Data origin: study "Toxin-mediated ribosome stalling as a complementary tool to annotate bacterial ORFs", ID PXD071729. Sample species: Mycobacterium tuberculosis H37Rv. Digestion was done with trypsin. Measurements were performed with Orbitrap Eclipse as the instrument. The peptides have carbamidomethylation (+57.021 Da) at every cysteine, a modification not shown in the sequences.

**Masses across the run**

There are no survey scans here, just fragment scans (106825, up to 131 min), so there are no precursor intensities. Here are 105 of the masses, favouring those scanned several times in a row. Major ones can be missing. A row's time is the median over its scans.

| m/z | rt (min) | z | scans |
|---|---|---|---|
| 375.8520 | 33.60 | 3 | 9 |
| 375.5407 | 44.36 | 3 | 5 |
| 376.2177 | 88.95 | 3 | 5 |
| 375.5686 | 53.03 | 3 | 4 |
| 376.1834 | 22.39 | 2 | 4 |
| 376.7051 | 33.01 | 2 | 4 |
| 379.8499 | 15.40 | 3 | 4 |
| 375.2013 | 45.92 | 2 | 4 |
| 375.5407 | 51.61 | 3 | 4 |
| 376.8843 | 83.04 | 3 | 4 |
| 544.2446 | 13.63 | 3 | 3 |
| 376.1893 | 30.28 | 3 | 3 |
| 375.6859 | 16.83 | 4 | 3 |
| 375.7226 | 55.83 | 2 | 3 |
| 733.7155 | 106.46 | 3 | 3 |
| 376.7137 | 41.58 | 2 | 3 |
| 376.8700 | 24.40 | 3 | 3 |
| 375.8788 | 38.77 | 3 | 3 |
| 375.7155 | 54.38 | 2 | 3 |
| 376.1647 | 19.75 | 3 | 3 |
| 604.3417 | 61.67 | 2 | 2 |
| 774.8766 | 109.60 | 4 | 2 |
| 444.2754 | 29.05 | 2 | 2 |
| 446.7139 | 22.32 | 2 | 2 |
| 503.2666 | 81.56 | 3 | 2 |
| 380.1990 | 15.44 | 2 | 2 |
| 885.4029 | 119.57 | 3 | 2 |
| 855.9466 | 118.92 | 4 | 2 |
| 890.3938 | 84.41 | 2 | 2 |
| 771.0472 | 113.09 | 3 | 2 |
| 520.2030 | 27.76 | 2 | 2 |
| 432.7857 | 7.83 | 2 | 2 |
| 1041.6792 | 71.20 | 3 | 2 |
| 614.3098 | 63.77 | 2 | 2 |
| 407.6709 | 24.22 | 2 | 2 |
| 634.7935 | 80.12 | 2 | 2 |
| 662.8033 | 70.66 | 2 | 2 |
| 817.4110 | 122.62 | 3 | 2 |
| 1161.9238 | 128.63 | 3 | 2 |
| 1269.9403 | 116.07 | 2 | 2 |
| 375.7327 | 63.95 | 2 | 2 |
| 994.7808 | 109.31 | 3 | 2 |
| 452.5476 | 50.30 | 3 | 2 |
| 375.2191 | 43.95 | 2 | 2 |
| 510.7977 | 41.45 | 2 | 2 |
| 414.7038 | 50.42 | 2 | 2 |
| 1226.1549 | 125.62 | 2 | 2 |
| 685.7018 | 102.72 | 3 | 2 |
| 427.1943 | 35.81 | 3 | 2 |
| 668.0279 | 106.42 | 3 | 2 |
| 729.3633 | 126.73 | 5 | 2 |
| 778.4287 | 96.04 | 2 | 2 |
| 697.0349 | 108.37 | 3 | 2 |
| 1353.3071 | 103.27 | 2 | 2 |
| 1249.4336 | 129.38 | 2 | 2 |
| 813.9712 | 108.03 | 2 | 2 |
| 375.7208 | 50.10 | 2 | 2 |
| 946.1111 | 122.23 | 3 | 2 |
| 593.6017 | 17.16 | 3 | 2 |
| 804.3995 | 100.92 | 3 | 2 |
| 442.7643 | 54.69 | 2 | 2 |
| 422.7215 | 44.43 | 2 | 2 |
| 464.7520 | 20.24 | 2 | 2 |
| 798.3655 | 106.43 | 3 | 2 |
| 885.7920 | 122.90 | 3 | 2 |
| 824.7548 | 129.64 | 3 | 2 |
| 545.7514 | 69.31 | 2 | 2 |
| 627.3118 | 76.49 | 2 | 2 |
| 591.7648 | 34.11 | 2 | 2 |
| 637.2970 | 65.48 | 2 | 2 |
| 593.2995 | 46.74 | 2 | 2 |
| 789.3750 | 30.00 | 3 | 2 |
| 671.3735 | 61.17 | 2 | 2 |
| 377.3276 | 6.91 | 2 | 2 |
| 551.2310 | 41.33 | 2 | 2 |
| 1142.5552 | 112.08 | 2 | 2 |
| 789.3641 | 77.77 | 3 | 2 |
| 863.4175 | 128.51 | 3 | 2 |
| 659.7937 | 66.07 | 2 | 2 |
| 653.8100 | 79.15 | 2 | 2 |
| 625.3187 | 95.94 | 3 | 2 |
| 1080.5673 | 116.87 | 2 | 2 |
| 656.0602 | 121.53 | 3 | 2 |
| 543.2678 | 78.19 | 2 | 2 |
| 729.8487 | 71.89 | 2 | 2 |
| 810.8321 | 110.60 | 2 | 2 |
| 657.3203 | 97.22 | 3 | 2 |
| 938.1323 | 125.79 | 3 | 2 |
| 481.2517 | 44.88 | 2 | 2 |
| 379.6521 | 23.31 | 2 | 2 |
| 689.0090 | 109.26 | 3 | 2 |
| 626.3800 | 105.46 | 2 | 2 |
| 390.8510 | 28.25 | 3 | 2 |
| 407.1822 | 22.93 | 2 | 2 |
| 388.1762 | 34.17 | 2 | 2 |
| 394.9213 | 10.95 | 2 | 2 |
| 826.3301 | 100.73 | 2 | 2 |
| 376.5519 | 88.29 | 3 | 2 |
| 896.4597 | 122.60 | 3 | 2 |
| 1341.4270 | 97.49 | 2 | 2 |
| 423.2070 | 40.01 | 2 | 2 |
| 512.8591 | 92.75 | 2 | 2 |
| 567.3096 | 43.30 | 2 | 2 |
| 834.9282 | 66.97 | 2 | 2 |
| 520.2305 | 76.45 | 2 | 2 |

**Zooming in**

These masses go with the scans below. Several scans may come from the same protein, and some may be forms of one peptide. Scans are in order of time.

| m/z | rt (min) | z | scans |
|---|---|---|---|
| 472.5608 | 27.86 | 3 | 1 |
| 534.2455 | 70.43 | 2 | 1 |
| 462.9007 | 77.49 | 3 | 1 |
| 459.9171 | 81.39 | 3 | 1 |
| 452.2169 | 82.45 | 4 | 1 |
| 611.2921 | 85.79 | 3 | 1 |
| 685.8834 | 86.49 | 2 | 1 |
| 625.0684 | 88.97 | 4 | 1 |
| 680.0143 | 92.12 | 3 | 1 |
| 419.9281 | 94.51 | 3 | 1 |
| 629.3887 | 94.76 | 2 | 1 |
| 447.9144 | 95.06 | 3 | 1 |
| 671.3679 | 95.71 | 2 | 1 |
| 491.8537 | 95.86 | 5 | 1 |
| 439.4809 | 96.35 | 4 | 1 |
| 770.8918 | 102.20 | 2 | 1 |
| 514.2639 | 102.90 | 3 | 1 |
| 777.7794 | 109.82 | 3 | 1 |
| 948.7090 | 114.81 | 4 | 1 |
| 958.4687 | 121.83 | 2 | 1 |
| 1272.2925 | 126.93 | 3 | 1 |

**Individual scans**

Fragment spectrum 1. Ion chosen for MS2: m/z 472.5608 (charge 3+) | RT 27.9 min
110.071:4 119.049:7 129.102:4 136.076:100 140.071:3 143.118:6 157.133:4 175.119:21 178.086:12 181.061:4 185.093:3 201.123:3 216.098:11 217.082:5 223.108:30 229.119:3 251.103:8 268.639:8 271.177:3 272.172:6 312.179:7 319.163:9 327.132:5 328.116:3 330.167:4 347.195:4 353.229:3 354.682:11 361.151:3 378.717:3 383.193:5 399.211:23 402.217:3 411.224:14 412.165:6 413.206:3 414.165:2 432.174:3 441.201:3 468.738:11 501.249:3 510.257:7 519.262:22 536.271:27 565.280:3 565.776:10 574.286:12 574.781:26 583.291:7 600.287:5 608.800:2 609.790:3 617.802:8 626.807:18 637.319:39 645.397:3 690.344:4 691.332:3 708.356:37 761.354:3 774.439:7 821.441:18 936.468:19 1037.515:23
Hits:
#1 YSQTDLATHSHR (prob. 99%)
Interpreted peaks:
110.071 4 immonium H
119.049 7 unassigned
129.102 4 unassigned
136.076 100 immonium Y
140.071 3 unassigned
143.118 6 unassigned
157.133 4 unassigned
175.119 21 y1
178.086 12 unassigned
181.061 4 unassigned
185.093 3 unassigned
201.123 3 internal DL-28
216.098 11 internal SQ
217.082 5 internal TD
223.108 30 a2
229.119 3 internal DL
251.103 8 b2
268.639 8 y4^2+
271.177 3 unassigned
272.172 6 unassigned
312.179 7 y2
319.163 9 y5^2+
327.132 5 unassigned
328.116 3 unassigned
330.167 4 internal TDL
347.195 4 unassigned
353.229 3 unassigned
354.682 11 y6^2+
361.151 3 b3-18
378.717 3 unassigned
383.193 5 unassigned
399.211 23 y3
402.217 3 y7-18^2+
411.224 14 y7^2+
412.165 6 unassigned
413.206 3 unassigned
414.165 2 unassigned
432.174 3 internal SQTD
441.201 3 unassigned
468.738 11 y8^2+
501.249 3 unassigned
510.257 7 y9-18^2+
519.262 22 y9^2+
536.271 27 y4
565.280 3 unassigned
565.776 10 unassigned
574.286 12 y10-18^2+
574.781 26 y10-17^2+
583.291 7 y10^2+
600.287 5 unassigned
608.800 2 unassigned
609.790 3 unassigned
617.802 8 y11-18^2+
626.807 18 y11^2+
637.319 39 y5
645.397 3 unassigned
690.344 4 y6-18
691.332 3 y6-17
708.356 37 y6
761.354 3 b7-18
774.439 7 unassigned
821.441 18 y7
936.468 19 y8
1037.515 23 y9

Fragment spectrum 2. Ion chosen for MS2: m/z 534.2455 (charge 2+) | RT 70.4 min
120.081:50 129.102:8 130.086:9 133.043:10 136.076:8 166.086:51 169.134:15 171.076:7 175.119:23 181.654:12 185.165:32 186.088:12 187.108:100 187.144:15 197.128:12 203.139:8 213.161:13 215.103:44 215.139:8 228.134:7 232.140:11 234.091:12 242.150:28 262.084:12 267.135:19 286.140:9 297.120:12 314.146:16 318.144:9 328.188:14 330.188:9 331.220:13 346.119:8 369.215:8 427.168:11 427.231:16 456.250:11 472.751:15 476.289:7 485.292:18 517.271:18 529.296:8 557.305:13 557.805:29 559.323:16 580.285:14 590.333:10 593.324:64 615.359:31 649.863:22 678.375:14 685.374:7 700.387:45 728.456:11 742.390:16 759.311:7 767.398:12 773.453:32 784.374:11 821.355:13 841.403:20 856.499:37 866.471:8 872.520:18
Hits:
#1 DVLQGQCTF (prob. 99%)
Interpreted peaks:
120.081 50 immonium F
129.102 8 unassigned
130.086 9 unassigned
133.043 10 immonium C(cam)
136.076 8 unassigned
166.086 51 y1
169.134 15 unassigned
171.076 7 unassigned
175.119 23 unassigned
181.654 12 unassigned
185.165 32 unassigned
186.088 12 unassigned
187.108 100 a2
187.144 15 unassigned
197.128 12 unassigned
203.139 8 unassigned
213.161 13 unassigned
215.103 44 b2
215.139 8 unassigned
228.134 7 unassigned
232.140 11 unassigned
234.091 12 unassigned
242.150 28 unassigned
262.084 12 unassigned
267.135 19 y2
286.140 9 unassigned
297.120 12 unassigned
314.146 16 internal QGQ
318.144 9 unassigned
328.188 14 b3
330.188 9 unassigned
331.220 13 unassigned
346.119 8 internal GQC
369.215 8 unassigned
427.168 11 y3
427.231 16 internal LQGQ
456.250 11 b4
472.751 15 unassigned
476.289 7 unassigned
485.292 18 unassigned
517.271 18 unassigned
529.296 8 unassigned
557.305 13 unassigned
557.805 29 unassigned
559.323 16 unassigned
580.285 14 unassigned
590.333 10 unassigned
593.324 64 unassigned
615.359 31 unassigned
649.863 22 unassigned
678.375 14 unassigned
685.374 7 unassigned
700.387 45 unassigned
728.456 11 unassigned
742.390 16 unassigned
759.311 7 unassigned
767.398 12 unassigned
773.453 32 unassigned
784.374 11 unassigned
821.355 13 unassigned
841.403 20 unassigned
856.499 37 unassigned
866.471 8 unassigned
872.520 18 unassigned

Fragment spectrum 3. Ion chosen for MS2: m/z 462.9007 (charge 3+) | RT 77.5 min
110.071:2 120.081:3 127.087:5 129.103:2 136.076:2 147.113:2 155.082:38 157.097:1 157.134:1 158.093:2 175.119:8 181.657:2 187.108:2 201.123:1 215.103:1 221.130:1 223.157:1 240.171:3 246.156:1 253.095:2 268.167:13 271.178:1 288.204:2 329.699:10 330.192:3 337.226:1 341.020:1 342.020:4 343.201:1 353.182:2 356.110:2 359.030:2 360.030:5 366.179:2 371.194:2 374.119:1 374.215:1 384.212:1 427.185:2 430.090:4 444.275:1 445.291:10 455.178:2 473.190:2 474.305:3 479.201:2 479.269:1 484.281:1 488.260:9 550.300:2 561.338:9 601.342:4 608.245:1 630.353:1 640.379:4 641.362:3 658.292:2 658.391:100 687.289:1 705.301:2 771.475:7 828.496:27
Hits:
#1 EEDVVDVINQAR (prob. 90%)
Interpreted peaks:
110.071 2 unassigned
120.081 3 unassigned
127.087 5 unassigned
129.103 2 unassigned
136.076 2 unassigned
147.113 2 unassigned
155.082 38 unassigned
157.097 1 unassigned
157.134 1 unassigned
158.093 2 y1-17
175.119 8 y1
181.657 2 unassigned
187.108 2 unassigned
201.123 1 unassigned
215.103 1 unassigned
221.130 1 unassigned
223.157 1 unassigned
240.171 3 unassigned
246.156 1 y2
253.095 2 unassigned
268.167 13 unassigned
271.178 1 unassigned
288.204 2 unassigned
329.699 10 unassigned
330.192 3 unassigned
337.226 1 unassigned
341.020 1 unassigned
342.020 4 unassigned
343.201 1 unassigned
353.182 2 unassigned
356.110 2 b3-18
359.030 2 unassigned
360.030 5 unassigned
366.179 2 unassigned
371.194 2 unassigned
374.119 1 b3
374.215 1 y3
384.212 1 unassigned
427.185 2 unassigned
430.090 4 unassigned
444.275 1 unassigned
445.291 10 unassigned
455.178 2 b4-18
473.190 2 b4
474.305 3 unassigned
479.201 2 unassigned
479.269 1 unassigned
484.281 1 unassigned
488.260 9 y4
550.300 2 unassigned
561.338 9 unassigned
601.342 4 y5
608.245 1 unassigned
630.353 1 unassigned
640.379 4 unassigned
641.362 3 unassigned
658.292 2 unassigned
658.391 100 unassigned
687.289 1 b6
705.301 2 unassigned
771.475 7 unassigned
828.496 27 unassigned

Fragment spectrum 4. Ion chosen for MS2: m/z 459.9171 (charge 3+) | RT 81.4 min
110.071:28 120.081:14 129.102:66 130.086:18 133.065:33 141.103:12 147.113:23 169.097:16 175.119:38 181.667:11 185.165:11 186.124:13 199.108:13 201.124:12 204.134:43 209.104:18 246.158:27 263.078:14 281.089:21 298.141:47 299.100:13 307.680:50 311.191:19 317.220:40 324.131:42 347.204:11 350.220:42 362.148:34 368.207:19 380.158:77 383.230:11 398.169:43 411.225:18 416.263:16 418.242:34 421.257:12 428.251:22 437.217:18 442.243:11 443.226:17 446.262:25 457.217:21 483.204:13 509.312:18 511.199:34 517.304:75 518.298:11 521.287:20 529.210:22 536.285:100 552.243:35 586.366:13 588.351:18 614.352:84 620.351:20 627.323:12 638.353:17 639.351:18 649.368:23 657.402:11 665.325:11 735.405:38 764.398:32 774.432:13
Hits:
#1 VIHADIDPAEIGK (prob. 99%)
Interpreted peaks:
110.071 28 immonium H
120.081 14 unassigned
129.102 66 y1-18
130.086 18 y1-17
133.065 33 unassigned
141.103 12 unassigned
147.113 23 y1
169.097 16 unassigned
175.119 38 unassigned
181.667 11 unassigned
185.165 11 a2
186.124 13 y2-18
199.108 13 unassigned
201.124 12 unassigned
204.134 43 y2
209.104 18 unassigned
246.158 27 unassigned
263.078 14 unassigned
281.089 21 unassigned
298.141 47 internal PAE
299.100 13 unassigned
307.680 50 y6^2+
311.191 19 unassigned
317.220 40 y3
324.131 42 internal HAD
347.204 11 unassigned
350.220 42 b3
362.148 34 unassigned
368.207 19 unassigned
380.158 77 unassigned
383.230 11 unassigned
398.169 43 unassigned
411.225 18 internal PAEI
416.263 16 unassigned
418.242 34 unassigned
421.257 12 b4
428.251 22 y4-18
437.217 18 internal IHAD
442.243 11 unassigned
443.226 17 unassigned
446.262 25 y4
457.217 21 unassigned
483.204 13 unassigned
509.312 18 unassigned
511.199 34 unassigned
517.304 75 y5
518.298 11 unassigned
521.287 20 unassigned
529.210 22 unassigned
536.285 100 b5
552.243 35 unassigned
586.366 13 unassigned
588.351 18 unassigned
614.352 84 y6
620.351 20 unassigned
627.323 12 unassigned
638.353 17 unassigned
639.351 18 unassigned
649.368 23 b6
657.402 11 unassigned
665.325 11 unassigned
735.405 38 unassigned
764.398 32 b7
774.432 13 unassigned
Likely co-fragmented peptide: ALHGAAVATAVATAR, 3+, precursor 460.60. Ions: y1 175.119, y2 246.158, y3 347.204, y4 418.242, b6 521.287, y6 588.351, b7 620.351

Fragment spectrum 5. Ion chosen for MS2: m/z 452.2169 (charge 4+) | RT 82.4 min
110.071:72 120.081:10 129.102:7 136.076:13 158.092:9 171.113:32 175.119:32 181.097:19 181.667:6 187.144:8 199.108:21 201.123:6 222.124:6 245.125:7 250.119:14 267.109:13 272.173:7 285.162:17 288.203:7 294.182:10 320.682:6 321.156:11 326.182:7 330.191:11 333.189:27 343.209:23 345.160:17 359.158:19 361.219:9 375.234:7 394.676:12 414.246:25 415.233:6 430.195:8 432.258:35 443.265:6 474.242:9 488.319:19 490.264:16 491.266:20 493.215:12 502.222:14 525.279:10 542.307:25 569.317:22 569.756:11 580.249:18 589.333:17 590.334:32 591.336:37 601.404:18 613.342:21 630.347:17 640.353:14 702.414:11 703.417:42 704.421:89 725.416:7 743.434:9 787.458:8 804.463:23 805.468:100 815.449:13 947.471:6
Hits:
#1 HEQGAGHAASGYAHVTGR (prob. 99%)
Interpreted peaks:
110.071 72 immonium H
120.081 10 unassigned
129.102 7 unassigned
136.076 13 immonium Y
158.092 9 y1-17
171.113 32 unassigned
175.119 32 y1
181.097 19 unassigned
181.667 6 unassigned
187.144 8 unassigned
199.108 21 unassigned
201.123 6 unassigned
222.124 6 unassigned
245.125 7 unassigned
250.119 14 unassigned
267.109 13 b2
272.173 7 unassigned
285.162 17 y5^2+
288.203 7 unassigned
294.182 10 unassigned
320.682 6 y6^2+
321.156 11 unassigned
326.182 7 unassigned
330.191 11 unassigned
333.189 27 y3
343.209 23 unassigned
345.160 17 unassigned
359.158 19 b7^2+
361.219 9 unassigned
375.234 7 unassigned
394.676 12 b8^2+
414.246 25 y4-18
415.233 6 y4-17
430.195 8 b9^2+
432.258 35 y4
443.265 6 unassigned
474.242 9 y9^2+
488.319 19 unassigned
490.264 16 unassigned
491.266 20 unassigned
493.215 12 b11-18^2+
502.222 14 b11^2+
525.279 10 unassigned
542.307 25 unassigned
569.317 22 y5
569.756 11 unassigned
580.249 18 b6
589.333 17 unassigned
590.334 32 unassigned
591.336 37 unassigned
601.404 18 unassigned
613.342 21 unassigned
630.347 17 unassigned
640.353 14 y6
702.414 11 unassigned
703.417 42 unassigned
704.421 89 unassigned
725.416 7 unassigned
743.434 9 unassigned
787.458 8 unassigned
804.463 23 unassigned
805.468 100 unassigned
815.449 13 unassigned
947.471 6 y9
Likely co-fragmented peptide: SKLTEALAQAPAR, 3+, precursor 452.59. Ions: y3 343.209, y5 542.307, y6 613.342, b6 630.347, b7 743.434

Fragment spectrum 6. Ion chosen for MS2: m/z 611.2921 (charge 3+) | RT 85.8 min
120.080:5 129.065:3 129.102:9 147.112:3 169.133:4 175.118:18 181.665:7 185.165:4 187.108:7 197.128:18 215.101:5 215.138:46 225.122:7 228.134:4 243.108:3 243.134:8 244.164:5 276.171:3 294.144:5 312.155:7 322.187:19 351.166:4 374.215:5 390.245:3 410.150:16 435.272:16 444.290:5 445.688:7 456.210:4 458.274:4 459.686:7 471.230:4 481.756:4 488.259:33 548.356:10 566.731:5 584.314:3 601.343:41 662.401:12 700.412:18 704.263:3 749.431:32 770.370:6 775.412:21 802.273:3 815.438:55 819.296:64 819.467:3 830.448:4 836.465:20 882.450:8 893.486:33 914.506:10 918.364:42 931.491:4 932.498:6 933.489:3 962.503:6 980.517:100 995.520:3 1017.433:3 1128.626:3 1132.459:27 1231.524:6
Against scan 3, the neutral mass is about 445.17 Da heavier. Recurring here: that scan's y1, y3, y4 and y5. Moved by the same mass: scan 3's b3 to 819.296 (b6 here), b4 to 918.364 (b7 here), b6 to 1132.459 (b9 here).
Hits:
#1 CEREEDVVDVINQAR (prob. 99%)
Interpreted peaks:
120.080 5 unassigned
129.065 3 unassigned
129.102 9 unassigned
147.112 3 unassigned
169.133 4 unassigned
175.118 18 y1
181.665 7 unassigned
185.165 4 unassigned
187.108 7 internal DV-28
197.128 18 unassigned
215.101 5 internal DV
215.138 46 unassigned
225.122 7 unassigned
228.134 4 internal IN
243.108 3 internal NQ
243.134 8 unassigned
244.164 5 unassigned
276.171 3 unassigned
294.144 5 unassigned
312.155 7 unassigned
322.187 19 unassigned
351.166 4 unassigned
374.215 5 y3
390.245 3 unassigned
410.150 16 b6^2+
435.272 16 unassigned
444.290 5 unassigned
445.688 7 unassigned
456.210 4 unassigned
458.274 4 unassigned
459.686 7 b7^2+
471.230 4 y4-17
481.756 4 unassigned
488.259 33 y4
548.356 10 unassigned
566.731 5 b9^2+
584.314 3 y5-17
601.343 41 y5
662.401 12 unassigned
700.412 18 y6
704.263 3 b5
749.431 32 unassigned
770.370 6 unassigned
775.412 21 unassigned
802.273 3 b6-17
815.438 55 y7
819.296 64 b6
819.467 3 unassigned
830.448 4 unassigned
836.465 20 unassigned
882.450 8 unassigned
893.486 33 unassigned
914.506 10 y8
918.364 42 b7
931.491 4 unassigned
932.498 6 unassigned
933.489 3 unassigned
962.503 6 unassigned
980.517 100 unassigned
995.520 3 unassigned
1017.433 3 b8
1128.626 3 unassigned
1132.459 27 b9
1231.524 6 b10
Likely co-fragmented peptide: ELSGSSNLLFR, 2+, precursor 611.83. Ions: b2 243.134, y2 322.187, y3 435.272, y4 548.356, y5 662.401, y6 749.431, y7 836.465, y8 893.486, y9 980.517

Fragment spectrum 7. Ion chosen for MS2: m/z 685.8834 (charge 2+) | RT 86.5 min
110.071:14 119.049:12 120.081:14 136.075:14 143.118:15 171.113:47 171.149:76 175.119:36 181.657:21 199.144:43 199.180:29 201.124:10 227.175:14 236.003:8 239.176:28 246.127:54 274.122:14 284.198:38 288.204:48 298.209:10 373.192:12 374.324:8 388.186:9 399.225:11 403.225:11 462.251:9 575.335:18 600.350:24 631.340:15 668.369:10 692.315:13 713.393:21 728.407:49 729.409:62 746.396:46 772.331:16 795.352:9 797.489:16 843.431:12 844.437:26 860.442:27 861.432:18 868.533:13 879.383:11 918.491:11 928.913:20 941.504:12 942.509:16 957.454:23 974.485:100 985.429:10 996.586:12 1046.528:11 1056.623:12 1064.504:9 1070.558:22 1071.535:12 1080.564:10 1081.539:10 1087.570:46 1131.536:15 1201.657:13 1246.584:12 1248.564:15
Hits:
#1 VALINNGNLGMVR (prob. 99%)
Interpreted peaks:
110.071 14 unassigned
119.049 12 unassigned
120.081 14 unassigned
136.075 14 unassigned
143.118 15 a2
171.113 47 b2
171.149 76 unassigned
175.119 36 y1
181.657 21 unassigned
199.144 43 unassigned
199.180 29 unassigned
201.124 10 unassigned
227.175 14 unassigned
236.003 8 unassigned
239.176 28 unassigned
246.127 54 unassigned
274.122 14 unassigned
284.198 38 b3
288.204 48 unassigned
298.209 10 unassigned
373.192 12 unassigned
374.324 8 unassigned
388.186 9 unassigned
399.225 11 unassigned
403.225 11 unassigned
462.251 9 y4
575.335 18 y5
600.350 24 unassigned
631.340 15 unassigned
668.369 10 unassigned
692.315 13 unassigned
713.393 21 unassigned
728.407 49 unassigned
729.409 62 unassigned
746.396 46 y7
772.331 16 unassigned
795.352 9 unassigned
797.489 16 unassigned
843.431 12 unassigned
844.437 26 unassigned
860.442 27 y8
861.432 18 unassigned
868.533 13 unassigned
879.383 11 unassigned
918.491 11 unassigned
928.913 20 unassigned
941.504 12 unassigned
942.509 16 unassigned
957.454 23 y9-17
974.485 100 y9
985.429 10 unassigned
996.586 12 unassigned
1046.528 11 unassigned
1056.623 12 unassigned
1064.504 9 unassigned
1070.558 22 unassigned
1071.535 12 unassigned
1080.564 10 unassigned
1081.539 10 unassigned
1087.570 46 y10
1131.536 15 unassigned
1201.657 13 unassigned
1246.584 12 unassigned
1248.564 15 unassigned

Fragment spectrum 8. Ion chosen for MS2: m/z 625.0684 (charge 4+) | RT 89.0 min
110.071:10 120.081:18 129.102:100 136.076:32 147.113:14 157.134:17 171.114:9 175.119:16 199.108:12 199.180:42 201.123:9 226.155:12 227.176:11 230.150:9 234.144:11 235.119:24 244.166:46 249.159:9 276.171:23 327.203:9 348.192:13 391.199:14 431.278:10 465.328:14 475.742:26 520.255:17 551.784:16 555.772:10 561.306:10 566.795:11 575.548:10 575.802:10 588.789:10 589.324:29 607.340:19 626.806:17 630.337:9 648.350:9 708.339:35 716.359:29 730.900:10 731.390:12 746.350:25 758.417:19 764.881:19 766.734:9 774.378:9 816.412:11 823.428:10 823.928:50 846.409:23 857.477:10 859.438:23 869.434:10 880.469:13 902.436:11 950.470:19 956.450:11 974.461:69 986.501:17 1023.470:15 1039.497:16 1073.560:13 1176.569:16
Hits:
#1 [Acetyl]-SAPTKPHSPTFKPEPHSAANEPK (prob. 60%)
Interpreted peaks:
110.071 10 immonium H
120.081 18 immonium F
129.102 100 y1-18
136.076 32 unassigned
147.113 14 y1
157.134 17 unassigned
171.114 9 unassigned
175.119 16 unassigned
199.108 12 unassigned
199.180 42 unassigned
201.123 9 unassigned
226.155 12 y2-18
227.176 11 unassigned
230.150 9 unassigned
234.144 11 unassigned
235.119 24 unassigned
244.166 46 y2
249.159 9 unassigned
276.171 23 unassigned
327.203 9 unassigned
348.192 13 unassigned
391.199 14 unassigned
431.278 10 unassigned
465.328 14 unassigned
475.742 26 y9^2+
520.255 17 unassigned
551.784 16 unassigned
555.772 10 unassigned
561.306 10 unassigned
566.795 11 unassigned
575.548 10 unassigned
575.802 10 unassigned
588.789 10 y11^2+
589.324 29 unassigned
607.340 19 unassigned
626.806 17 unassigned
630.337 9 unassigned
648.350 9 unassigned
708.339 35 unassigned
716.359 29 y7
730.900 10 unassigned
731.390 12 unassigned
746.350 25 unassigned
758.417 19 unassigned
764.881 19 unassigned
766.734 9 unassigned
774.378 9 unassigned
816.412 11 y15-18^2+
823.428 10 unassigned
823.928 50 unassigned
846.409 23 unassigned
857.477 10 unassigned
859.438 23 unassigned
869.434 10 unassigned
880.469 13 unassigned
902.436 11 unassigned
950.470 19 y9
956.450 11 unassigned
974.461 69 unassigned
986.501 17 unassigned
1023.470 15 unassigned
1039.497 16 unassigned
1073.560 13 unassigned
1176.569 16 y11
Likely co-fragmented peptide: ALYLYAAAHQDDAVAQR, 3+, precursor 625.98. Ions: y1 175.119, b3 348.192, y7 774.378, y8 902.436, y9 1039.497

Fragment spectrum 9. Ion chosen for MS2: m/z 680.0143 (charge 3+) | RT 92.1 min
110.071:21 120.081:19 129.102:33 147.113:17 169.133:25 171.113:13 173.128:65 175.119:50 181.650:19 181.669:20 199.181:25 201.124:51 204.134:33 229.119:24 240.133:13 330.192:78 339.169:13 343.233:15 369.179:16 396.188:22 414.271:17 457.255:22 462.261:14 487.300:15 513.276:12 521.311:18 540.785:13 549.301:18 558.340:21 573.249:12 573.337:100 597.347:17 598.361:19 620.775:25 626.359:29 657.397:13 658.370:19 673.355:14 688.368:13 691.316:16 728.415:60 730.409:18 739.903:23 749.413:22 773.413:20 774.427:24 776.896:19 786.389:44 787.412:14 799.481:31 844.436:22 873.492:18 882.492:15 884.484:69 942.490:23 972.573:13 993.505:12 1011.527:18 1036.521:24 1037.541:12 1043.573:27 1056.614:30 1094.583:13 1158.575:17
Hits:
#1 QNLGM[Oxidation]PGMHGTVAAVAALQR (prob. 85%)
Interpreted peaks:
110.071 21 immonium H
120.081 19 unassigned
129.102 33 unassigned
147.113 17 unassigned
169.133 25 unassigned
171.113 13 unassigned
173.128 65 unassigned
175.119 50 y1
181.650 19 unassigned
181.669 20 unassigned
199.181 25 unassigned
201.124 51 unassigned
204.134 33 unassigned
229.119 24 unassigned
240.133 13 unassigned
330.192 78 unassigned
339.169 13 b3-17
343.233 15 unassigned
369.179 16 unassigned
396.188 22 b4-17
414.271 17 unassigned
457.255 22 unassigned
462.261 14 unassigned
487.300 15 y4
513.276 12 unassigned
521.311 18 unassigned
540.785 13 unassigned
549.301 18 unassigned
558.340 21 y5
573.249 12 unassigned
573.337 100 unassigned
597.347 17 y12^2+
598.361 19 unassigned
620.775 25 unassigned
626.359 29 unassigned
657.397 13 y6
658.370 19 unassigned
673.355 14 unassigned
688.368 13 unassigned
691.316 16 b14^2+
728.415 60 unassigned
730.409 18 unassigned
739.903 23 y15^2+
749.413 22 unassigned
773.413 20 unassigned
774.427 24 unassigned
776.896 19 unassigned
786.389 44 unassigned
787.412 14 unassigned
799.481 31 y8
844.436 22 unassigned
873.492 18 unassigned
882.492 15 unassigned
884.484 69 unassigned
942.490 23 unassigned
972.573 13 unassigned
993.505 12 unassigned
1011.527 18 unassigned
1036.521 24 unassigned
1037.541 12 unassigned
1043.573 27 unassigned
1056.614 30 y11
1094.583 13 unassigned
1158.575 17 unassigned
Likely co-fragmented peptide: KITVSTTTGPGIPVDPSITR, 3+, precursor 680.72. Ions: b3 343.233, y5 573.337, y6 688.368, y8 884.484, b11 1043.573

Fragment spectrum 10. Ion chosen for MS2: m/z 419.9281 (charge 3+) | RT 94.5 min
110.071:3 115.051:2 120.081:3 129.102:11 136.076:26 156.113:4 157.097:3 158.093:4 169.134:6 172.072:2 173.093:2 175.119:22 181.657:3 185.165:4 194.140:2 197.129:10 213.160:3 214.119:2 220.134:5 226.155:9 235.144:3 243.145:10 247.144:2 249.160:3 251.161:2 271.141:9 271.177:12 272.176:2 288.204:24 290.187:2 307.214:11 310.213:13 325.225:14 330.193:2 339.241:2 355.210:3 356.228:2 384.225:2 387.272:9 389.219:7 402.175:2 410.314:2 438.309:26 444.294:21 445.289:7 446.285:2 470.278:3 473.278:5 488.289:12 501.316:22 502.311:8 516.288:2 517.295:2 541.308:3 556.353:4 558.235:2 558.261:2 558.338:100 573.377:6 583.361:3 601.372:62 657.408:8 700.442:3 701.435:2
Hits:
#1 KPVLYVGGGVIR (prob. 99%)
Interpreted peaks:
110.071 3 unassigned
115.051 2 internal GG
120.081 3 unassigned
129.102 11 internal VG-28
136.076 26 immonium Y
156.113 4 unassigned
157.097 3 internal VG
158.093 4 y1-17
169.134 6 internal PV-28
172.072 2 internal GGG
173.093 2 unassigned
175.119 22 y1
181.657 3 unassigned
185.165 4 internal VL-28
194.140 2 y3^2+
197.129 10 internal PV
213.160 3 internal VL
214.119 2 internal VGG
220.134 5 unassigned
226.155 9 b2
235.144 3 unassigned
243.145 10 unassigned
247.144 2 unassigned
249.160 3 unassigned
251.161 2 y5^2+
271.141 9 internal VGGG
271.177 12 y2-17
272.176 2 unassigned
288.204 24 y2
290.187 2 unassigned
307.214 11 b3-18
310.213 13 internal PVL
325.225 14 b3
330.193 2 unassigned
339.241 2 unassigned
355.210 3 unassigned
356.228 2 unassigned
384.225 2 unassigned
387.272 9 y3
389.219 7 unassigned
402.175 2 unassigned
410.314 2 a4
438.309 26 b4
444.294 21 y4
445.289 7 unassigned
446.285 2 unassigned
470.278 3 unassigned
473.278 5 internal PVLY
488.289 12 unassigned
501.316 22 y5
502.311 8 unassigned
516.288 2 unassigned
517.295 2 unassigned
541.308 3 y6-17
556.353 4 unassigned
558.235 2 unassigned
558.261 2 unassigned
558.338 100 y6
573.377 6 a5
583.361 3 b5-18
601.372 62 b5
657.408 8 y7
700.442 3 b6
701.435 2 unassigned

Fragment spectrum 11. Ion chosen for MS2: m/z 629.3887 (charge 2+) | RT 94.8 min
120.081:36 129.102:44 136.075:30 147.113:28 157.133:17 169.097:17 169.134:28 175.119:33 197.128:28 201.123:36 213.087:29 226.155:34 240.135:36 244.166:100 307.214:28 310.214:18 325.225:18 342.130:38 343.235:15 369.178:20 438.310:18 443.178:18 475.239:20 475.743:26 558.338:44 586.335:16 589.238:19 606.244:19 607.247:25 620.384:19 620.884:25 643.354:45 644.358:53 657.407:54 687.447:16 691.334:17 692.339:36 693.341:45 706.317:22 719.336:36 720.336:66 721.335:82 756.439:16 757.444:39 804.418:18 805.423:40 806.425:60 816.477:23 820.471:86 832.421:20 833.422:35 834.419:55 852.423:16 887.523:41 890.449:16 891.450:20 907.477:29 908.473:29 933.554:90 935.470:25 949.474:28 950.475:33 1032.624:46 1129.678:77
Same neutral mass as scan 10, in a different charge state and at about the same time. Recurring here: that scan's b2, b3, b4, y1, y6 and y7.
Hits:
#1 KPVLYVGGGVIR (prob. 99%)
Interpreted peaks:
120.081 36 unassigned
129.102 44 unassigned
136.075 30 immonium Y
147.113 28 unassigned
157.133 17 unassigned
169.097 17 unassigned
169.134 28 unassigned
175.119 33 y1
197.128 28 unassigned
201.123 36 unassigned
213.087 29 unassigned
226.155 34 b2
240.135 36 unassigned
244.166 100 unassigned
307.214 28 b3-18
310.214 18 internal PVL
325.225 18 b3
342.130 38 unassigned
343.235 15 unassigned
369.178 20 unassigned
438.310 18 b4
443.178 18 unassigned
475.239 20 unassigned
475.743 26 unassigned
558.338 44 y6
586.335 16 unassigned
589.238 19 unassigned
606.244 19 unassigned
607.247 25 unassigned
620.384 19 precursor-18^2+
620.884 25 precursor-18^2+ isotope
643.354 45 unassigned
644.358 53 unassigned
657.407 54 y7
687.447 16 unassigned
691.334 17 unassigned
692.339 36 unassigned
693.341 45 unassigned
706.317 22 unassigned
719.336 36 unassigned
720.336 66 unassigned
721.335 82 unassigned
756.439 16 unassigned
757.444 39 unassigned
804.418 18 unassigned
805.423 40 unassigned
806.425 60 unassigned
816.477 23 unassigned
820.471 86 y8
832.421 20 unassigned
833.422 35 unassigned
834.419 55 unassigned
852.423 16 unassigned
887.523 41 unassigned
890.449 16 unassigned
891.450 20 unassigned
907.477 29 unassigned
908.473 29 unassigned
933.554 90 y9
935.470 25 unassigned
949.474 28 unassigned
950.475 33 unassigned
1032.624 46 y10
1129.678 77 y11

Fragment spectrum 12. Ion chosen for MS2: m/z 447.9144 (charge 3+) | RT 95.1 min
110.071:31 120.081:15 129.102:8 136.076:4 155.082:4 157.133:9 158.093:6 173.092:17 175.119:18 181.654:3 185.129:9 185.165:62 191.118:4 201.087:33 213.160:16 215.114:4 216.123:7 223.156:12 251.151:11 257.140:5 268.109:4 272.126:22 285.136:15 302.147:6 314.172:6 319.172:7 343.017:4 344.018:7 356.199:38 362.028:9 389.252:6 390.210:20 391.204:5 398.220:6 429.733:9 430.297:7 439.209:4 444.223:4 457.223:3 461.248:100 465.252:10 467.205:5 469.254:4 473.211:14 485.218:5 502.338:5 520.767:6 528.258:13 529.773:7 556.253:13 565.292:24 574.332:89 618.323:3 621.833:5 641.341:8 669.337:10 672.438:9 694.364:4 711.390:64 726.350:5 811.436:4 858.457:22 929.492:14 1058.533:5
Hits:
#1 VLAEAFHIAASGR (prob. 99%)
Interpreted peaks:
110.071 31 immonium H
120.081 15 immonium F
129.102 8 unassigned
136.076 4 unassigned
155.082 4 unassigned
157.133 9 internal LA-28
158.093 6 y1-17
173.092 17 internal AE-28
175.119 18 y1
181.654 3 unassigned
185.129 9 internal LA
185.165 62 a2
191.118 4 unassigned
201.087 33 internal AE
213.160 16 b2
215.114 4 y2-17
216.123 7 unassigned
223.156 12 internal HI-28
251.151 11 internal HI
257.140 5 internal FH-28
268.109 4 unassigned
272.126 22 internal AEA
285.136 15 internal FH
302.147 6 y3-17
314.172 6 internal LAE
319.172 7 y3
343.017 4 unassigned
344.018 7 unassigned
356.199 38 y7^2+
362.028 9 unassigned
389.252 6 unassigned
390.210 20 y4
391.204 5 unassigned
398.220 6 internal FHI
429.733 9 y8^2+
430.297 7 unassigned
439.209 4 unassigned
444.223 4 y5-17
457.223 3 unassigned
461.248 100 y5
465.252 10 y9^2+
467.205 5 unassigned
469.254 4 internal AFHI
473.211 14 unassigned
485.218 5 internal EAFH
502.338 5 unassigned
520.767 6 y10-18^2+
528.258 13 unassigned
529.773 7 y10^2+
556.253 13 unassigned
565.292 24 y11^2+
574.332 89 y6
618.323 3 unassigned
621.833 5 y12^2+
641.341 8 unassigned
669.337 10 unassigned
672.438 9 unassigned
694.364 4 y7-17
711.390 64 y7
726.350 5 unassigned
811.436 4 unassigned
858.457 22 y8
929.492 14 y9
1058.533 5 y10

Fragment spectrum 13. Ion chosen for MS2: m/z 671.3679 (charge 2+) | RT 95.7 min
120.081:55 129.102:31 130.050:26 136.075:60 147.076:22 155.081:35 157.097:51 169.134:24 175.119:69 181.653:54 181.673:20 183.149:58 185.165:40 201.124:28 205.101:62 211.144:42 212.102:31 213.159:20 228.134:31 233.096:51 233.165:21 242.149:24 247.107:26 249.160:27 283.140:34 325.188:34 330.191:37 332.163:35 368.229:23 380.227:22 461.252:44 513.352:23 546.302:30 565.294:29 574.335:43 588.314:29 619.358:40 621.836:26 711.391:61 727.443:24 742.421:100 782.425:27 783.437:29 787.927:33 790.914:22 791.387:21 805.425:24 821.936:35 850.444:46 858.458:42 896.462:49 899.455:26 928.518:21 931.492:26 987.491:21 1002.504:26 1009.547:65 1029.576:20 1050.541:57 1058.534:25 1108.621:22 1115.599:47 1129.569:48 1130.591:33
The same neutral mass as scan 12, at another charge. Recurring here: scan 12's y1, y5, y6, y7, y8, y10, y11^2+ and y12^2+.
Hits:
#1 VLAEAFHIAASGR (prob. 99%)
Interpreted peaks:
120.081 55 immonium F
129.102 31 unassigned
130.050 26 unassigned
136.075 60 unassigned
147.076 22 unassigned
155.081 35 unassigned
157.097 51 unassigned
169.134 24 unassigned
175.119 69 y1
181.653 54 unassigned
181.673 20 unassigned
183.149 58 unassigned
185.165 40 a2
201.124 28 unassigned
205.101 62 unassigned
211.144 42 unassigned
212.102 31 unassigned
213.159 20 b2
228.134 31 unassigned
233.096 51 unassigned
233.165 21 unassigned
242.149 24 unassigned
247.107 26 unassigned
249.160 27 unassigned
283.140 34 unassigned
325.188 34 unassigned
330.191 37 unassigned
332.163 35 unassigned
368.229 23 unassigned
380.227 22 unassigned
461.252 44 y5
513.352 23 unassigned
546.302 30 unassigned
565.294 29 y11^2+
574.335 43 y6
588.314 29 unassigned
619.358 40 unassigned
621.836 26 y12^2+
711.391 61 y7
727.443 24 unassigned
742.421 100 unassigned
782.425 27 unassigned
783.437 29 unassigned
787.927 33 unassigned
790.914 22 unassigned
791.387 21 unassigned
805.425 24 unassigned
821.936 35 unassigned
850.444 46 unassigned
858.458 42 y8
896.462 49 unassigned
899.455 26 unassigned
928.518 21 unassigned
931.492 26 unassigned
987.491 21 unassigned
1002.504 26 unassigned
1009.547 65 unassigned
1029.576 20 unassigned
1050.541 57 unassigned
1058.534 25 y10
1108.621 22 unassigned
1115.599 47 unassigned
1129.569 48 y11
1130.591 33 unassigned

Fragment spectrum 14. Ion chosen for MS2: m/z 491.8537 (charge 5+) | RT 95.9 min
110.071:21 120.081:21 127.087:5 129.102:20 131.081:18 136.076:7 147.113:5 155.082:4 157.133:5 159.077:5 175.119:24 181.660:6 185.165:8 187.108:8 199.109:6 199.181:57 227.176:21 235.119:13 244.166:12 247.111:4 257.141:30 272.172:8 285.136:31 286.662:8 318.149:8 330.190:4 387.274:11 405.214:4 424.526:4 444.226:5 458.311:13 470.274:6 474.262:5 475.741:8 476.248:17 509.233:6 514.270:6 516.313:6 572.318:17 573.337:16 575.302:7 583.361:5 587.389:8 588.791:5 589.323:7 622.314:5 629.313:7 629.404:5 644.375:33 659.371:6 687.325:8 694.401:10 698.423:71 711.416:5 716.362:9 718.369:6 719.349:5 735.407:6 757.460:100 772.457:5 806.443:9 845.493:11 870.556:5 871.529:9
Hits:
#1 SAPTKPHSPTFKPEPHSAANEPK (prob. 90%)
Interpreted peaks:
110.071 21 immonium H
120.081 21 immonium F
127.087 5 unassigned
129.102 20 y1-18
131.081 18 a2
136.076 7 unassigned
147.113 5 y1
155.082 4 unassigned
157.133 5 unassigned
159.077 5 b2
175.119 24 unassigned
181.660 6 unassigned
185.165 8 unassigned
187.108 8 y3^2+
199.109 6 unassigned
199.181 57 unassigned
227.176 21 unassigned
235.119 13 y4-18^2+
244.166 12 y2
247.111 4 unassigned
257.141 30 unassigned
272.172 8 unassigned
285.136 31 unassigned
286.662 8 unassigned
318.149 8 unassigned
330.190 4 unassigned
387.274 11 unassigned
405.214 4 unassigned
424.526 4 unassigned
444.226 5 unassigned
458.311 13 unassigned
470.274 6 unassigned
474.262 5 unassigned
475.741 8 y9^2+
476.248 17 unassigned
509.233 6 unassigned
514.270 6 unassigned
516.313 6 unassigned
572.318 17 unassigned
573.337 16 unassigned
575.302 7 unassigned
583.361 5 unassigned
587.389 8 unassigned
588.791 5 y11^2+
589.323 7 unassigned
622.314 5 unassigned
629.313 7 unassigned
629.404 5 unassigned
644.375 33 unassigned
659.371 6 unassigned
687.325 8 unassigned
694.401 10 unassigned
698.423 71 unassigned
711.416 5 unassigned
716.362 9 y7
718.369 6 unassigned
719.349 5 unassigned
735.407 6 unassigned
757.460 100 unassigned
772.457 5 unassigned
806.443 9 unassigned
845.493 11 unassigned
870.556 5 unassigned
871.529 9 unassigned
Likely co-fragmented peptide: LILADAIVR, 2+, precursor 492.32. Ions: y1 175.119, b2 227.176, y3 387.274, y4 458.311, y5 573.337, y6 644.375, y7 757.460

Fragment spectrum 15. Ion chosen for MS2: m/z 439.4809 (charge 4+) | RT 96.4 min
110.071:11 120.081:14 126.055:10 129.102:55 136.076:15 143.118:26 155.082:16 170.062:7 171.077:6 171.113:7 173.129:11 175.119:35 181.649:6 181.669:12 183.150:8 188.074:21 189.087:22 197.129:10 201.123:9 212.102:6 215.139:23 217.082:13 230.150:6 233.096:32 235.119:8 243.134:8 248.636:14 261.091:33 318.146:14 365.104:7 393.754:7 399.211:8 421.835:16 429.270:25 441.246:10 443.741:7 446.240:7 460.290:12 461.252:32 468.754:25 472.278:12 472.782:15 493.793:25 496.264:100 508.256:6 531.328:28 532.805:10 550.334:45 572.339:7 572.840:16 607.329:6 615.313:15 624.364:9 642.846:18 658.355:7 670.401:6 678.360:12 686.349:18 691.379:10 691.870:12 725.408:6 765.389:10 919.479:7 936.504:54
Hits:
#1 MELPGYKPNTKPHSR (prob. 99%)
Interpreted peaks:
110.071 11 immonium H
120.081 14 unassigned
126.055 10 unassigned
129.102 55 unassigned
136.076 15 immonium Y
143.118 26 unassigned
155.082 16 unassigned
170.062 7 unassigned
171.077 6 unassigned
171.113 7 unassigned
173.129 11 unassigned
175.119 35 y1
181.649 6 unassigned
181.669 12 unassigned
183.150 8 unassigned
188.074 21 unassigned
189.087 22 unassigned
197.129 10 unassigned
201.123 9 unassigned
212.102 6 unassigned
215.139 23 unassigned
217.082 13 unassigned
230.150 6 unassigned
233.096 32 a2
235.119 8 unassigned
243.134 8 unassigned
248.636 14 y4^2+
261.091 33 b2
318.146 14 internal PGY
365.104 7 unassigned
393.754 7 unassigned
399.211 8 y3
421.835 16 unassigned
429.270 25 unassigned
441.246 10 internal KPNT
443.741 7 unassigned
446.240 7 internal PGYK
460.290 12 unassigned
461.252 32 y12^3+
468.754 25 y8^2+
472.278 12 unassigned
472.782 15 unassigned
493.793 25 unassigned
496.264 100 y4
508.256 6 unassigned
531.328 28 unassigned
532.805 10 y9^2+
550.334 45 unassigned
572.339 7 unassigned
572.840 16 unassigned
607.329 6 y5-17
615.313 15 unassigned
624.364 9 y5
642.846 18 y11^2+
658.355 7 unassigned
670.401 6 unassigned
678.360 12 unassigned
686.349 18 unassigned
691.379 10 y12^2+
691.870 12 unassigned
725.408 6 y6
765.389 10 unassigned
919.479 7 y8-17
936.504 54 y8

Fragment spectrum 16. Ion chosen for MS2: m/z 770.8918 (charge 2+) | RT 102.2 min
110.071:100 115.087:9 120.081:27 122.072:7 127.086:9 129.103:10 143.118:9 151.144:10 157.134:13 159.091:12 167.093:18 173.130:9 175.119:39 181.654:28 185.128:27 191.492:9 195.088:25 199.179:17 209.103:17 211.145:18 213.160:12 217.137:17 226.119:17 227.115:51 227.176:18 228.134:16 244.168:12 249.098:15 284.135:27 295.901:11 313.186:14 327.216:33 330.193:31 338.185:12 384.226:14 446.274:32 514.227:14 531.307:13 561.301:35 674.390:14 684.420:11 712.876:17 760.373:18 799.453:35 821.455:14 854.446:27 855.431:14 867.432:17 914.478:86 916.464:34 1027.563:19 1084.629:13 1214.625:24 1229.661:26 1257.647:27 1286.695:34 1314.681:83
Hits:
#1 GIRPLFDDITEGHA (prob. 99%)
Interpreted peaks:
110.071 100 immonium H
115.087 9 unassigned
120.081 27 immonium F
122.072 7 unassigned
127.086 9 unassigned
129.103 10 unassigned
143.118 9 a2
151.144 10 unassigned
157.134 13 unassigned
159.091 12 unassigned
167.093 18 unassigned
173.130 9 unassigned
175.119 39 unassigned
181.654 28 unassigned
185.128 27 unassigned
191.492 9 unassigned
195.088 25 unassigned
199.179 17 unassigned
209.103 17 y2-18
211.145 18 unassigned
213.160 12 unassigned
217.137 17 unassigned
226.119 17 unassigned
227.115 51 y2
227.176 18 unassigned
228.134 16 unassigned
244.168 12 unassigned
249.098 15 unassigned
284.135 27 y3
295.901 11 unassigned
313.186 14 unassigned
327.216 33 b3
330.193 31 unassigned
338.185 12 unassigned
384.226 14 unassigned
446.274 32 unassigned
514.227 14 y5
531.307 13 unassigned
561.301 35 unassigned
674.390 14 unassigned
684.420 11 b6
712.876 17 unassigned
760.373 18 unassigned
799.453 35 b7
821.455 14 unassigned
854.446 27 unassigned
855.431 14 unassigned
867.432 17 unassigned
914.478 86 b8
916.464 34 unassigned
1027.563 19 b9
1084.629 13 unassigned
1214.625 24 unassigned
1229.661 26 a11
1257.647 27 b11
1286.695 34 unassigned
1314.681 83 b12

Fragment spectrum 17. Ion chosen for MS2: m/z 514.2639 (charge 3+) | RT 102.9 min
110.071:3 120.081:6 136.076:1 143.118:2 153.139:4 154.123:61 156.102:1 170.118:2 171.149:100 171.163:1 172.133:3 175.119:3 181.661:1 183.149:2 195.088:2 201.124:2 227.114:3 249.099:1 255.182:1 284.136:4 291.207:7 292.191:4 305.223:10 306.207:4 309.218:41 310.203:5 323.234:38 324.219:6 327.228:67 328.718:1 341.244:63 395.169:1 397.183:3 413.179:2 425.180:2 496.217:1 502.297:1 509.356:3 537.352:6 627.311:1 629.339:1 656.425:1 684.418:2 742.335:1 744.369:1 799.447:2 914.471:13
Same neutral mass as scan 16, in a different charge state. The peaks in common include scan 16's b6, b7, b8, y2 and y3.
Hits:
#1 GIRPLFDDITEGHA (prob. 90%)
Interpreted peaks:
110.071 3 immonium H
120.081 6 immonium F
136.076 1 unassigned
143.118 2 a2
153.139 4 unassigned
154.123 61 unassigned
156.102 1 unassigned
170.118 2 unassigned
171.149 100 unassigned
171.163 1 unassigned
172.133 3 unassigned
175.119 3 unassigned
181.661 1 unassigned
183.149 2 unassigned
195.088 2 unassigned
201.124 2 unassigned
227.114 3 y2
249.099 1 unassigned
255.182 1 unassigned
284.136 4 y3
291.207 7 unassigned
292.191 4 unassigned
305.223 10 unassigned
306.207 4 unassigned
309.218 41 unassigned
310.203 5 unassigned
323.234 38 unassigned
324.219 6 unassigned
327.228 67 unassigned
328.718 1 unassigned
341.244 63 unassigned
395.169 1 y4-18
397.183 3 unassigned
413.179 2 y4
425.180 2 unassigned
496.217 1 y5-18
502.297 1 unassigned
509.356 3 a5
537.352 6 b5
627.311 1 y6
629.339 1 unassigned
656.425 1 a6
684.418 2 b6
742.335 1 y7
744.369 1 unassigned
799.447 2 b7
914.471 13 b8

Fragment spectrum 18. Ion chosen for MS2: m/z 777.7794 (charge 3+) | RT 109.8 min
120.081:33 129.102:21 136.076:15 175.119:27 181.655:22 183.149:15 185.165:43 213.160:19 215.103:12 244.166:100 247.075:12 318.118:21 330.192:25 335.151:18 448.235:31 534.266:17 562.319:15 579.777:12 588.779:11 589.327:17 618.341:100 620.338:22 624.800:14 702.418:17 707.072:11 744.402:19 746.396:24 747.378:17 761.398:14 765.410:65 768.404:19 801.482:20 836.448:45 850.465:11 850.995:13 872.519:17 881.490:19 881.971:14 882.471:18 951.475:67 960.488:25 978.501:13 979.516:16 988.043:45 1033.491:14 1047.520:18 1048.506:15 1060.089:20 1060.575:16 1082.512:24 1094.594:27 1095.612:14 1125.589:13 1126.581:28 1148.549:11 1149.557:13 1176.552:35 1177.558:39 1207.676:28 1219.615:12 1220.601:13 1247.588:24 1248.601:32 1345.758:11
Against scan 12, this peptide measures about 989.60 Da heavier. Recurring here: scan 12's b2. Shifted by that mass, divided by the ion's charge: scan 12's y7^2+ to 850.995 (y17^2+ here), y11^2+ to 1060.089 (y21^2+ here).
Hits:
#1 VLAEAFHIAASGRPGAVLVDIPK (prob. 90%)
Interpreted peaks:
120.081 33 immonium F
129.102 21 y1-18
136.076 15 unassigned
175.119 27 unassigned
181.655 22 unassigned
183.149 15 unassigned
185.165 43 a2
213.160 19 b2
215.103 12 unassigned
244.166 100 y2
247.075 12 unassigned
318.118 21 unassigned
330.192 25 unassigned
335.151 18 unassigned
448.235 31 unassigned
534.266 17 unassigned
562.319 15 unassigned
579.777 12 unassigned
588.779 11 unassigned
589.327 17 unassigned
618.341 100 unassigned
620.338 22 unassigned
624.800 14 unassigned
702.418 17 unassigned
707.072 11 unassigned
744.402 19 unassigned
746.396 24 unassigned
747.378 17 unassigned
761.398 14 unassigned
765.410 65 unassigned
768.404 19 b7
801.482 20 unassigned
836.448 45 unassigned
850.465 11 unassigned
850.995 13 y17^2+
872.519 17 unassigned
881.490 19 b8
881.971 14 unassigned
882.471 18 unassigned
951.475 67 unassigned
960.488 25 unassigned
978.501 13 unassigned
979.516 16 unassigned
988.043 45 b20^2+
1033.491 14 unassigned
1047.520 18 unassigned
1048.506 15 unassigned
1060.089 20 y21^2+
1060.575 16 unassigned
1082.512 24 unassigned
1094.594 27 unassigned
1095.612 14 unassigned
1125.589 13 unassigned
1126.581 28 unassigned
1148.549 11 unassigned
1149.557 13 unassigned
1176.552 35 unassigned
1177.558 39 unassigned
1207.676 28 unassigned
1219.615 12 unassigned
1220.601 13 unassigned
1247.588 24 unassigned
1248.601 32 unassigned
1345.758 11 unassigned
Likely co-fragmented peptide: VDYRPITDSEAMDAFGLLCR, 3+, precursor 777.04. Ions: y1 175.119, b2 215.103, y2 335.151, y3 448.235, b4 534.266, y5 618.341, b6 744.402, y6 765.410, y7 836.448, y8 951.475, y9 1082.512, b10 1176.552, b11 1247.588

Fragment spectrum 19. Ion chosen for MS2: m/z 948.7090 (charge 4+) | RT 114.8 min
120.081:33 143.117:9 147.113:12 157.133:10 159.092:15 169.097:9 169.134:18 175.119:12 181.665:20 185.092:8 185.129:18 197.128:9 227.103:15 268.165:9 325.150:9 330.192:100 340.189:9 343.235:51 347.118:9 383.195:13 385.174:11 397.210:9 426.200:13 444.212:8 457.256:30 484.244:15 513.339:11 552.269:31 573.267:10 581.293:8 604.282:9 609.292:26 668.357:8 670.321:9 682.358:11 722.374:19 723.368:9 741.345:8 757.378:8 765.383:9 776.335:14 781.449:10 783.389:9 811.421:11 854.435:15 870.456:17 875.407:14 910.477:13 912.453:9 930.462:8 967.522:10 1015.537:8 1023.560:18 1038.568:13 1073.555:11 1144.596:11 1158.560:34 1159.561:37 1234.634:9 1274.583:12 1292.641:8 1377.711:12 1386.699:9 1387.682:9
Hits:
#1 IALPGTEVWAIDGDGCFQMTNQELATCAVEGIPVK via the M+1 peak (prob. 85%)
Interpreted peaks:
120.081 33 immonium F
143.117 9 unassigned
147.113 12 y1
157.133 10 a2
159.092 15 immonium W
169.097 9 unassigned
169.134 18 unassigned
175.119 12 unassigned
181.665 20 unassigned
185.092 8 unassigned
185.129 18 b2
197.128 9 unassigned
227.103 15 unassigned
268.165 9 internal LPG
325.150 9 unassigned
330.192 100 unassigned
340.189 9 unassigned
343.235 51 y3
347.118 9 unassigned
383.195 13 unassigned
385.174 11 internal PGTE
397.210 9 internal EGIP
426.200 13 unassigned
444.212 8 unassigned
457.256 30 unassigned
484.244 15 internal PGTEV
513.339 11 y5
552.269 31 unassigned
573.267 10 unassigned
581.293 8 unassigned
604.282 9 unassigned
609.292 26 unassigned
668.357 8 unassigned
670.321 9 internal PGTEVW
682.358 11 unassigned
722.374 19 unassigned
723.368 9 unassigned
741.345 8 unassigned
757.378 8 unassigned
765.383 9 unassigned
776.335 14 unassigned
781.449 10 b8
783.389 9 unassigned
811.421 11 unassigned
854.435 15 unassigned
870.456 17 unassigned
875.407 14 unassigned
910.477 13 unassigned
912.453 9 unassigned
930.462 8 unassigned
967.522 10 b9
1015.537 8 unassigned
1023.560 18 unassigned
1038.568 13 b10
1073.555 11 y10
1144.596 11 y11
1158.560 34 unassigned
1159.561 37 unassigned
1234.634 9 unassigned
1274.583 12 unassigned
1292.641 8 unassigned
1377.711 12 unassigned
1386.699 9 unassigned
1387.682 9 unassigned

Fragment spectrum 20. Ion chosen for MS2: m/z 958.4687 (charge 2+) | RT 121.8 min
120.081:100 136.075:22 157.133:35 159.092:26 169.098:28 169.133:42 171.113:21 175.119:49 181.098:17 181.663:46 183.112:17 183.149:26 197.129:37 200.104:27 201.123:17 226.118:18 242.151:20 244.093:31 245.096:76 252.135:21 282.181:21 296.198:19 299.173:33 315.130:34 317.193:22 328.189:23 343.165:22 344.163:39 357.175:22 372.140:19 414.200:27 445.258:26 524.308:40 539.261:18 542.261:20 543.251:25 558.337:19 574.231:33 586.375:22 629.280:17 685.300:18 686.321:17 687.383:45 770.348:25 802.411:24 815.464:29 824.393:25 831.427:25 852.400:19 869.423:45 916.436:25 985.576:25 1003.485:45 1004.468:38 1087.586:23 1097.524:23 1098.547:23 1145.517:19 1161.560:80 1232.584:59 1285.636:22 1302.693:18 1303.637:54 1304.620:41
Hits:
#1 VWPMVAAGTSNDEIQAAR (prob. 99%)
Interpreted peaks:
120.081 100 unassigned
136.075 22 unassigned
157.133 35 unassigned
159.092 26 immonium W
169.098 28 unassigned
169.133 42 unassigned
171.113 21 unassigned
175.119 49 y1
181.098 17 unassigned
181.663 46 unassigned
183.112 17 unassigned
183.149 26 unassigned
197.129 37 unassigned
200.104 27 internal AAG
201.123 17 unassigned
226.118 18 unassigned
242.151 20 internal VAA
244.093 31 unassigned
245.096 76 unassigned
252.135 21 unassigned
282.181 21 unassigned
296.198 19 unassigned
299.173 33 internal VAAG
315.130 34 unassigned
317.193 22 y3
328.189 23 unassigned
343.165 22 unassigned
344.163 39 unassigned
357.175 22 unassigned
372.140 19 unassigned
414.200 27 unassigned
445.258 26 y4
524.308 40 unassigned
539.261 18 unassigned
542.261 20 unassigned
543.251 25 unassigned
558.337 19 y5
574.231 33 unassigned
586.375 22 unassigned
629.280 17 unassigned
685.300 18 unassigned
686.321 17 unassigned
687.383 45 y6
770.348 25 unassigned
802.411 24 y7
815.464 29 unassigned
824.393 25 unassigned
831.427 25 unassigned
852.400 19 unassigned
869.423 45 unassigned
916.436 25 y8
985.576 25 unassigned
1003.485 45 y9
1004.468 38 unassigned
1087.586 23 unassigned
1097.524 23 b11-17
1098.547 23 unassigned
1145.517 19 unassigned
1161.560 80 y11
1232.584 59 y12
1285.636 22 y13-18
1302.693 18 unassigned
1303.637 54 y13
1304.620 41 unassigned

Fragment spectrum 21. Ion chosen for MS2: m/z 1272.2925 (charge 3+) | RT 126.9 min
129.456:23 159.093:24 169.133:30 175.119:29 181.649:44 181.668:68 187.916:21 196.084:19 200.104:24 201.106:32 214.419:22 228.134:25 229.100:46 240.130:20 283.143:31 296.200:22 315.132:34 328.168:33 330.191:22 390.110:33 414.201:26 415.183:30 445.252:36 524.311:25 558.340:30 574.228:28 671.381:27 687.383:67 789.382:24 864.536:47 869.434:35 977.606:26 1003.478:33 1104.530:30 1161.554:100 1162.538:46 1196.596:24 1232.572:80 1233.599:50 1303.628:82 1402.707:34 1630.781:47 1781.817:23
Hits:
#1 AINDCPVVIDFIVGADAQVWPMVAAGTSNDEIQAAR via the M+1 peak (prob. 90%)
Interpreted peaks:
129.456 23 unassigned
159.093 24 immonium W
169.133 30 unassigned
175.119 29 y1
181.649 44 unassigned
181.668 68 unassigned
187.916 21 unassigned
196.084 19 unassigned
200.104 24 internal AQ
201.106 32 internal PM-28
214.419 22 unassigned
228.134 25 internal IN
229.100 46 internal PM
240.130 20 unassigned
283.143 31 unassigned
296.200 22 internal PVV
315.132 34 internal DAQ
328.168 33 internal PMV
330.191 22 unassigned
390.110 33 internal NDC
414.201 26 b4
415.183 30 internal WPM
445.252 36 y4
524.311 25 internal PVVID
558.340 30 y5
574.228 28 b5
671.381 27 internal PVVIDF
687.383 67 y6
789.382 24 unassigned
864.536 47 unassigned
869.434 35 b8
977.606 26 unassigned
1003.478 33 y9
1104.530 30 y10
1161.554 100 y11
1162.538 46 unassigned
1196.596 24 unassigned
1232.572 80 y12
1233.599 50 unassigned
1303.628 82 y13
1402.707 34 y14
1630.781 47 y16
1781.817 23 unassigned

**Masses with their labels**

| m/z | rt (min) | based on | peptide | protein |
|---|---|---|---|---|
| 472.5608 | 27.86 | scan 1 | YSQTDLATHSHR | ilvB1 |
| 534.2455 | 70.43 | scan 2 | DVLQGQCTF | ilvB1 |
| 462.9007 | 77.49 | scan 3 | EEDVVDVINQAR | ilvB1 |
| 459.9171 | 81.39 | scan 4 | VIHADIDPAEIGK | ilvB1 |
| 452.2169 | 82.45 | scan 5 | HEQGAGHAASGYAHVTGR | ilvB1 |
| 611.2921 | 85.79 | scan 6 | CEREEDVVDVINQAR | ilvB1 |
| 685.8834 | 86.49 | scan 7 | VALINNGNLGMVR | ilvB1 |
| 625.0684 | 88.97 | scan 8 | [Acetyl]-SAPTKPHSPTFKPEPHSAANEPK (uncertain) | ilvB1, if the peptide is right |
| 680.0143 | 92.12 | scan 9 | QNLGM[Oxidation]PGMHGTVAAVAALQR | ilvB1 |
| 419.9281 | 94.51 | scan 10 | KPVLYVGGGVIR | ilvB1 |
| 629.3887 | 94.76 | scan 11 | KPVLYVGGGVIR | ilvB1 |
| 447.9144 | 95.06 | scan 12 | VLAEAFHIAASGR | ilvB1 |
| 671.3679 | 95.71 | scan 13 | VLAEAFHIAASGR | ilvB1 |
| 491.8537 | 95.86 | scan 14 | SAPTKPHSPTFKPEPHSAANEPK | ilvB1 |
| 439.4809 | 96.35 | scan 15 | MELPGYKPNTKPHSR | ilvB1 |
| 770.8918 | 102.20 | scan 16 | GIRPLFDDITEGHA | ilvB1 |
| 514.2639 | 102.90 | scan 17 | GIRPLFDDITEGHA | ilvB1 |
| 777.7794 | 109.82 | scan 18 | VLAEAFHIAASGRPGAVLVDIPK | ilvB1 |
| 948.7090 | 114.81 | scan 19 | IALPGTEVWAIDGDGCFQMTNQELATCAVEGIPVK via the M+1 peak | ilvB1 |
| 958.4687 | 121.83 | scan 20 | VWPMVAAGTSNDEIQAAR | ilvB1 |
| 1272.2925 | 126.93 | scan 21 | AINDCPVVIDFIVGADAQVWPMVAAGTSNDEIQAAR via the M+1 peak | ilvB1 |

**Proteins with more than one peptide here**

- Scans 1, 2, 3, 4, 5, 6, 7, 9, 10, 11, 12, 13, 14, 15, 16, 17, 18, 19, 20 and 21: 17 peptides of Acetolactate synthase large subunit IlvB1 (ilvB1, P9WG41). These scans cover residues 2-24, 84-101, 175-206, 212-226, 240-251, 285-304, 332-344, 467-514, 525-536 and 554-618 of its 618 residues. Scan 8 may belong here too.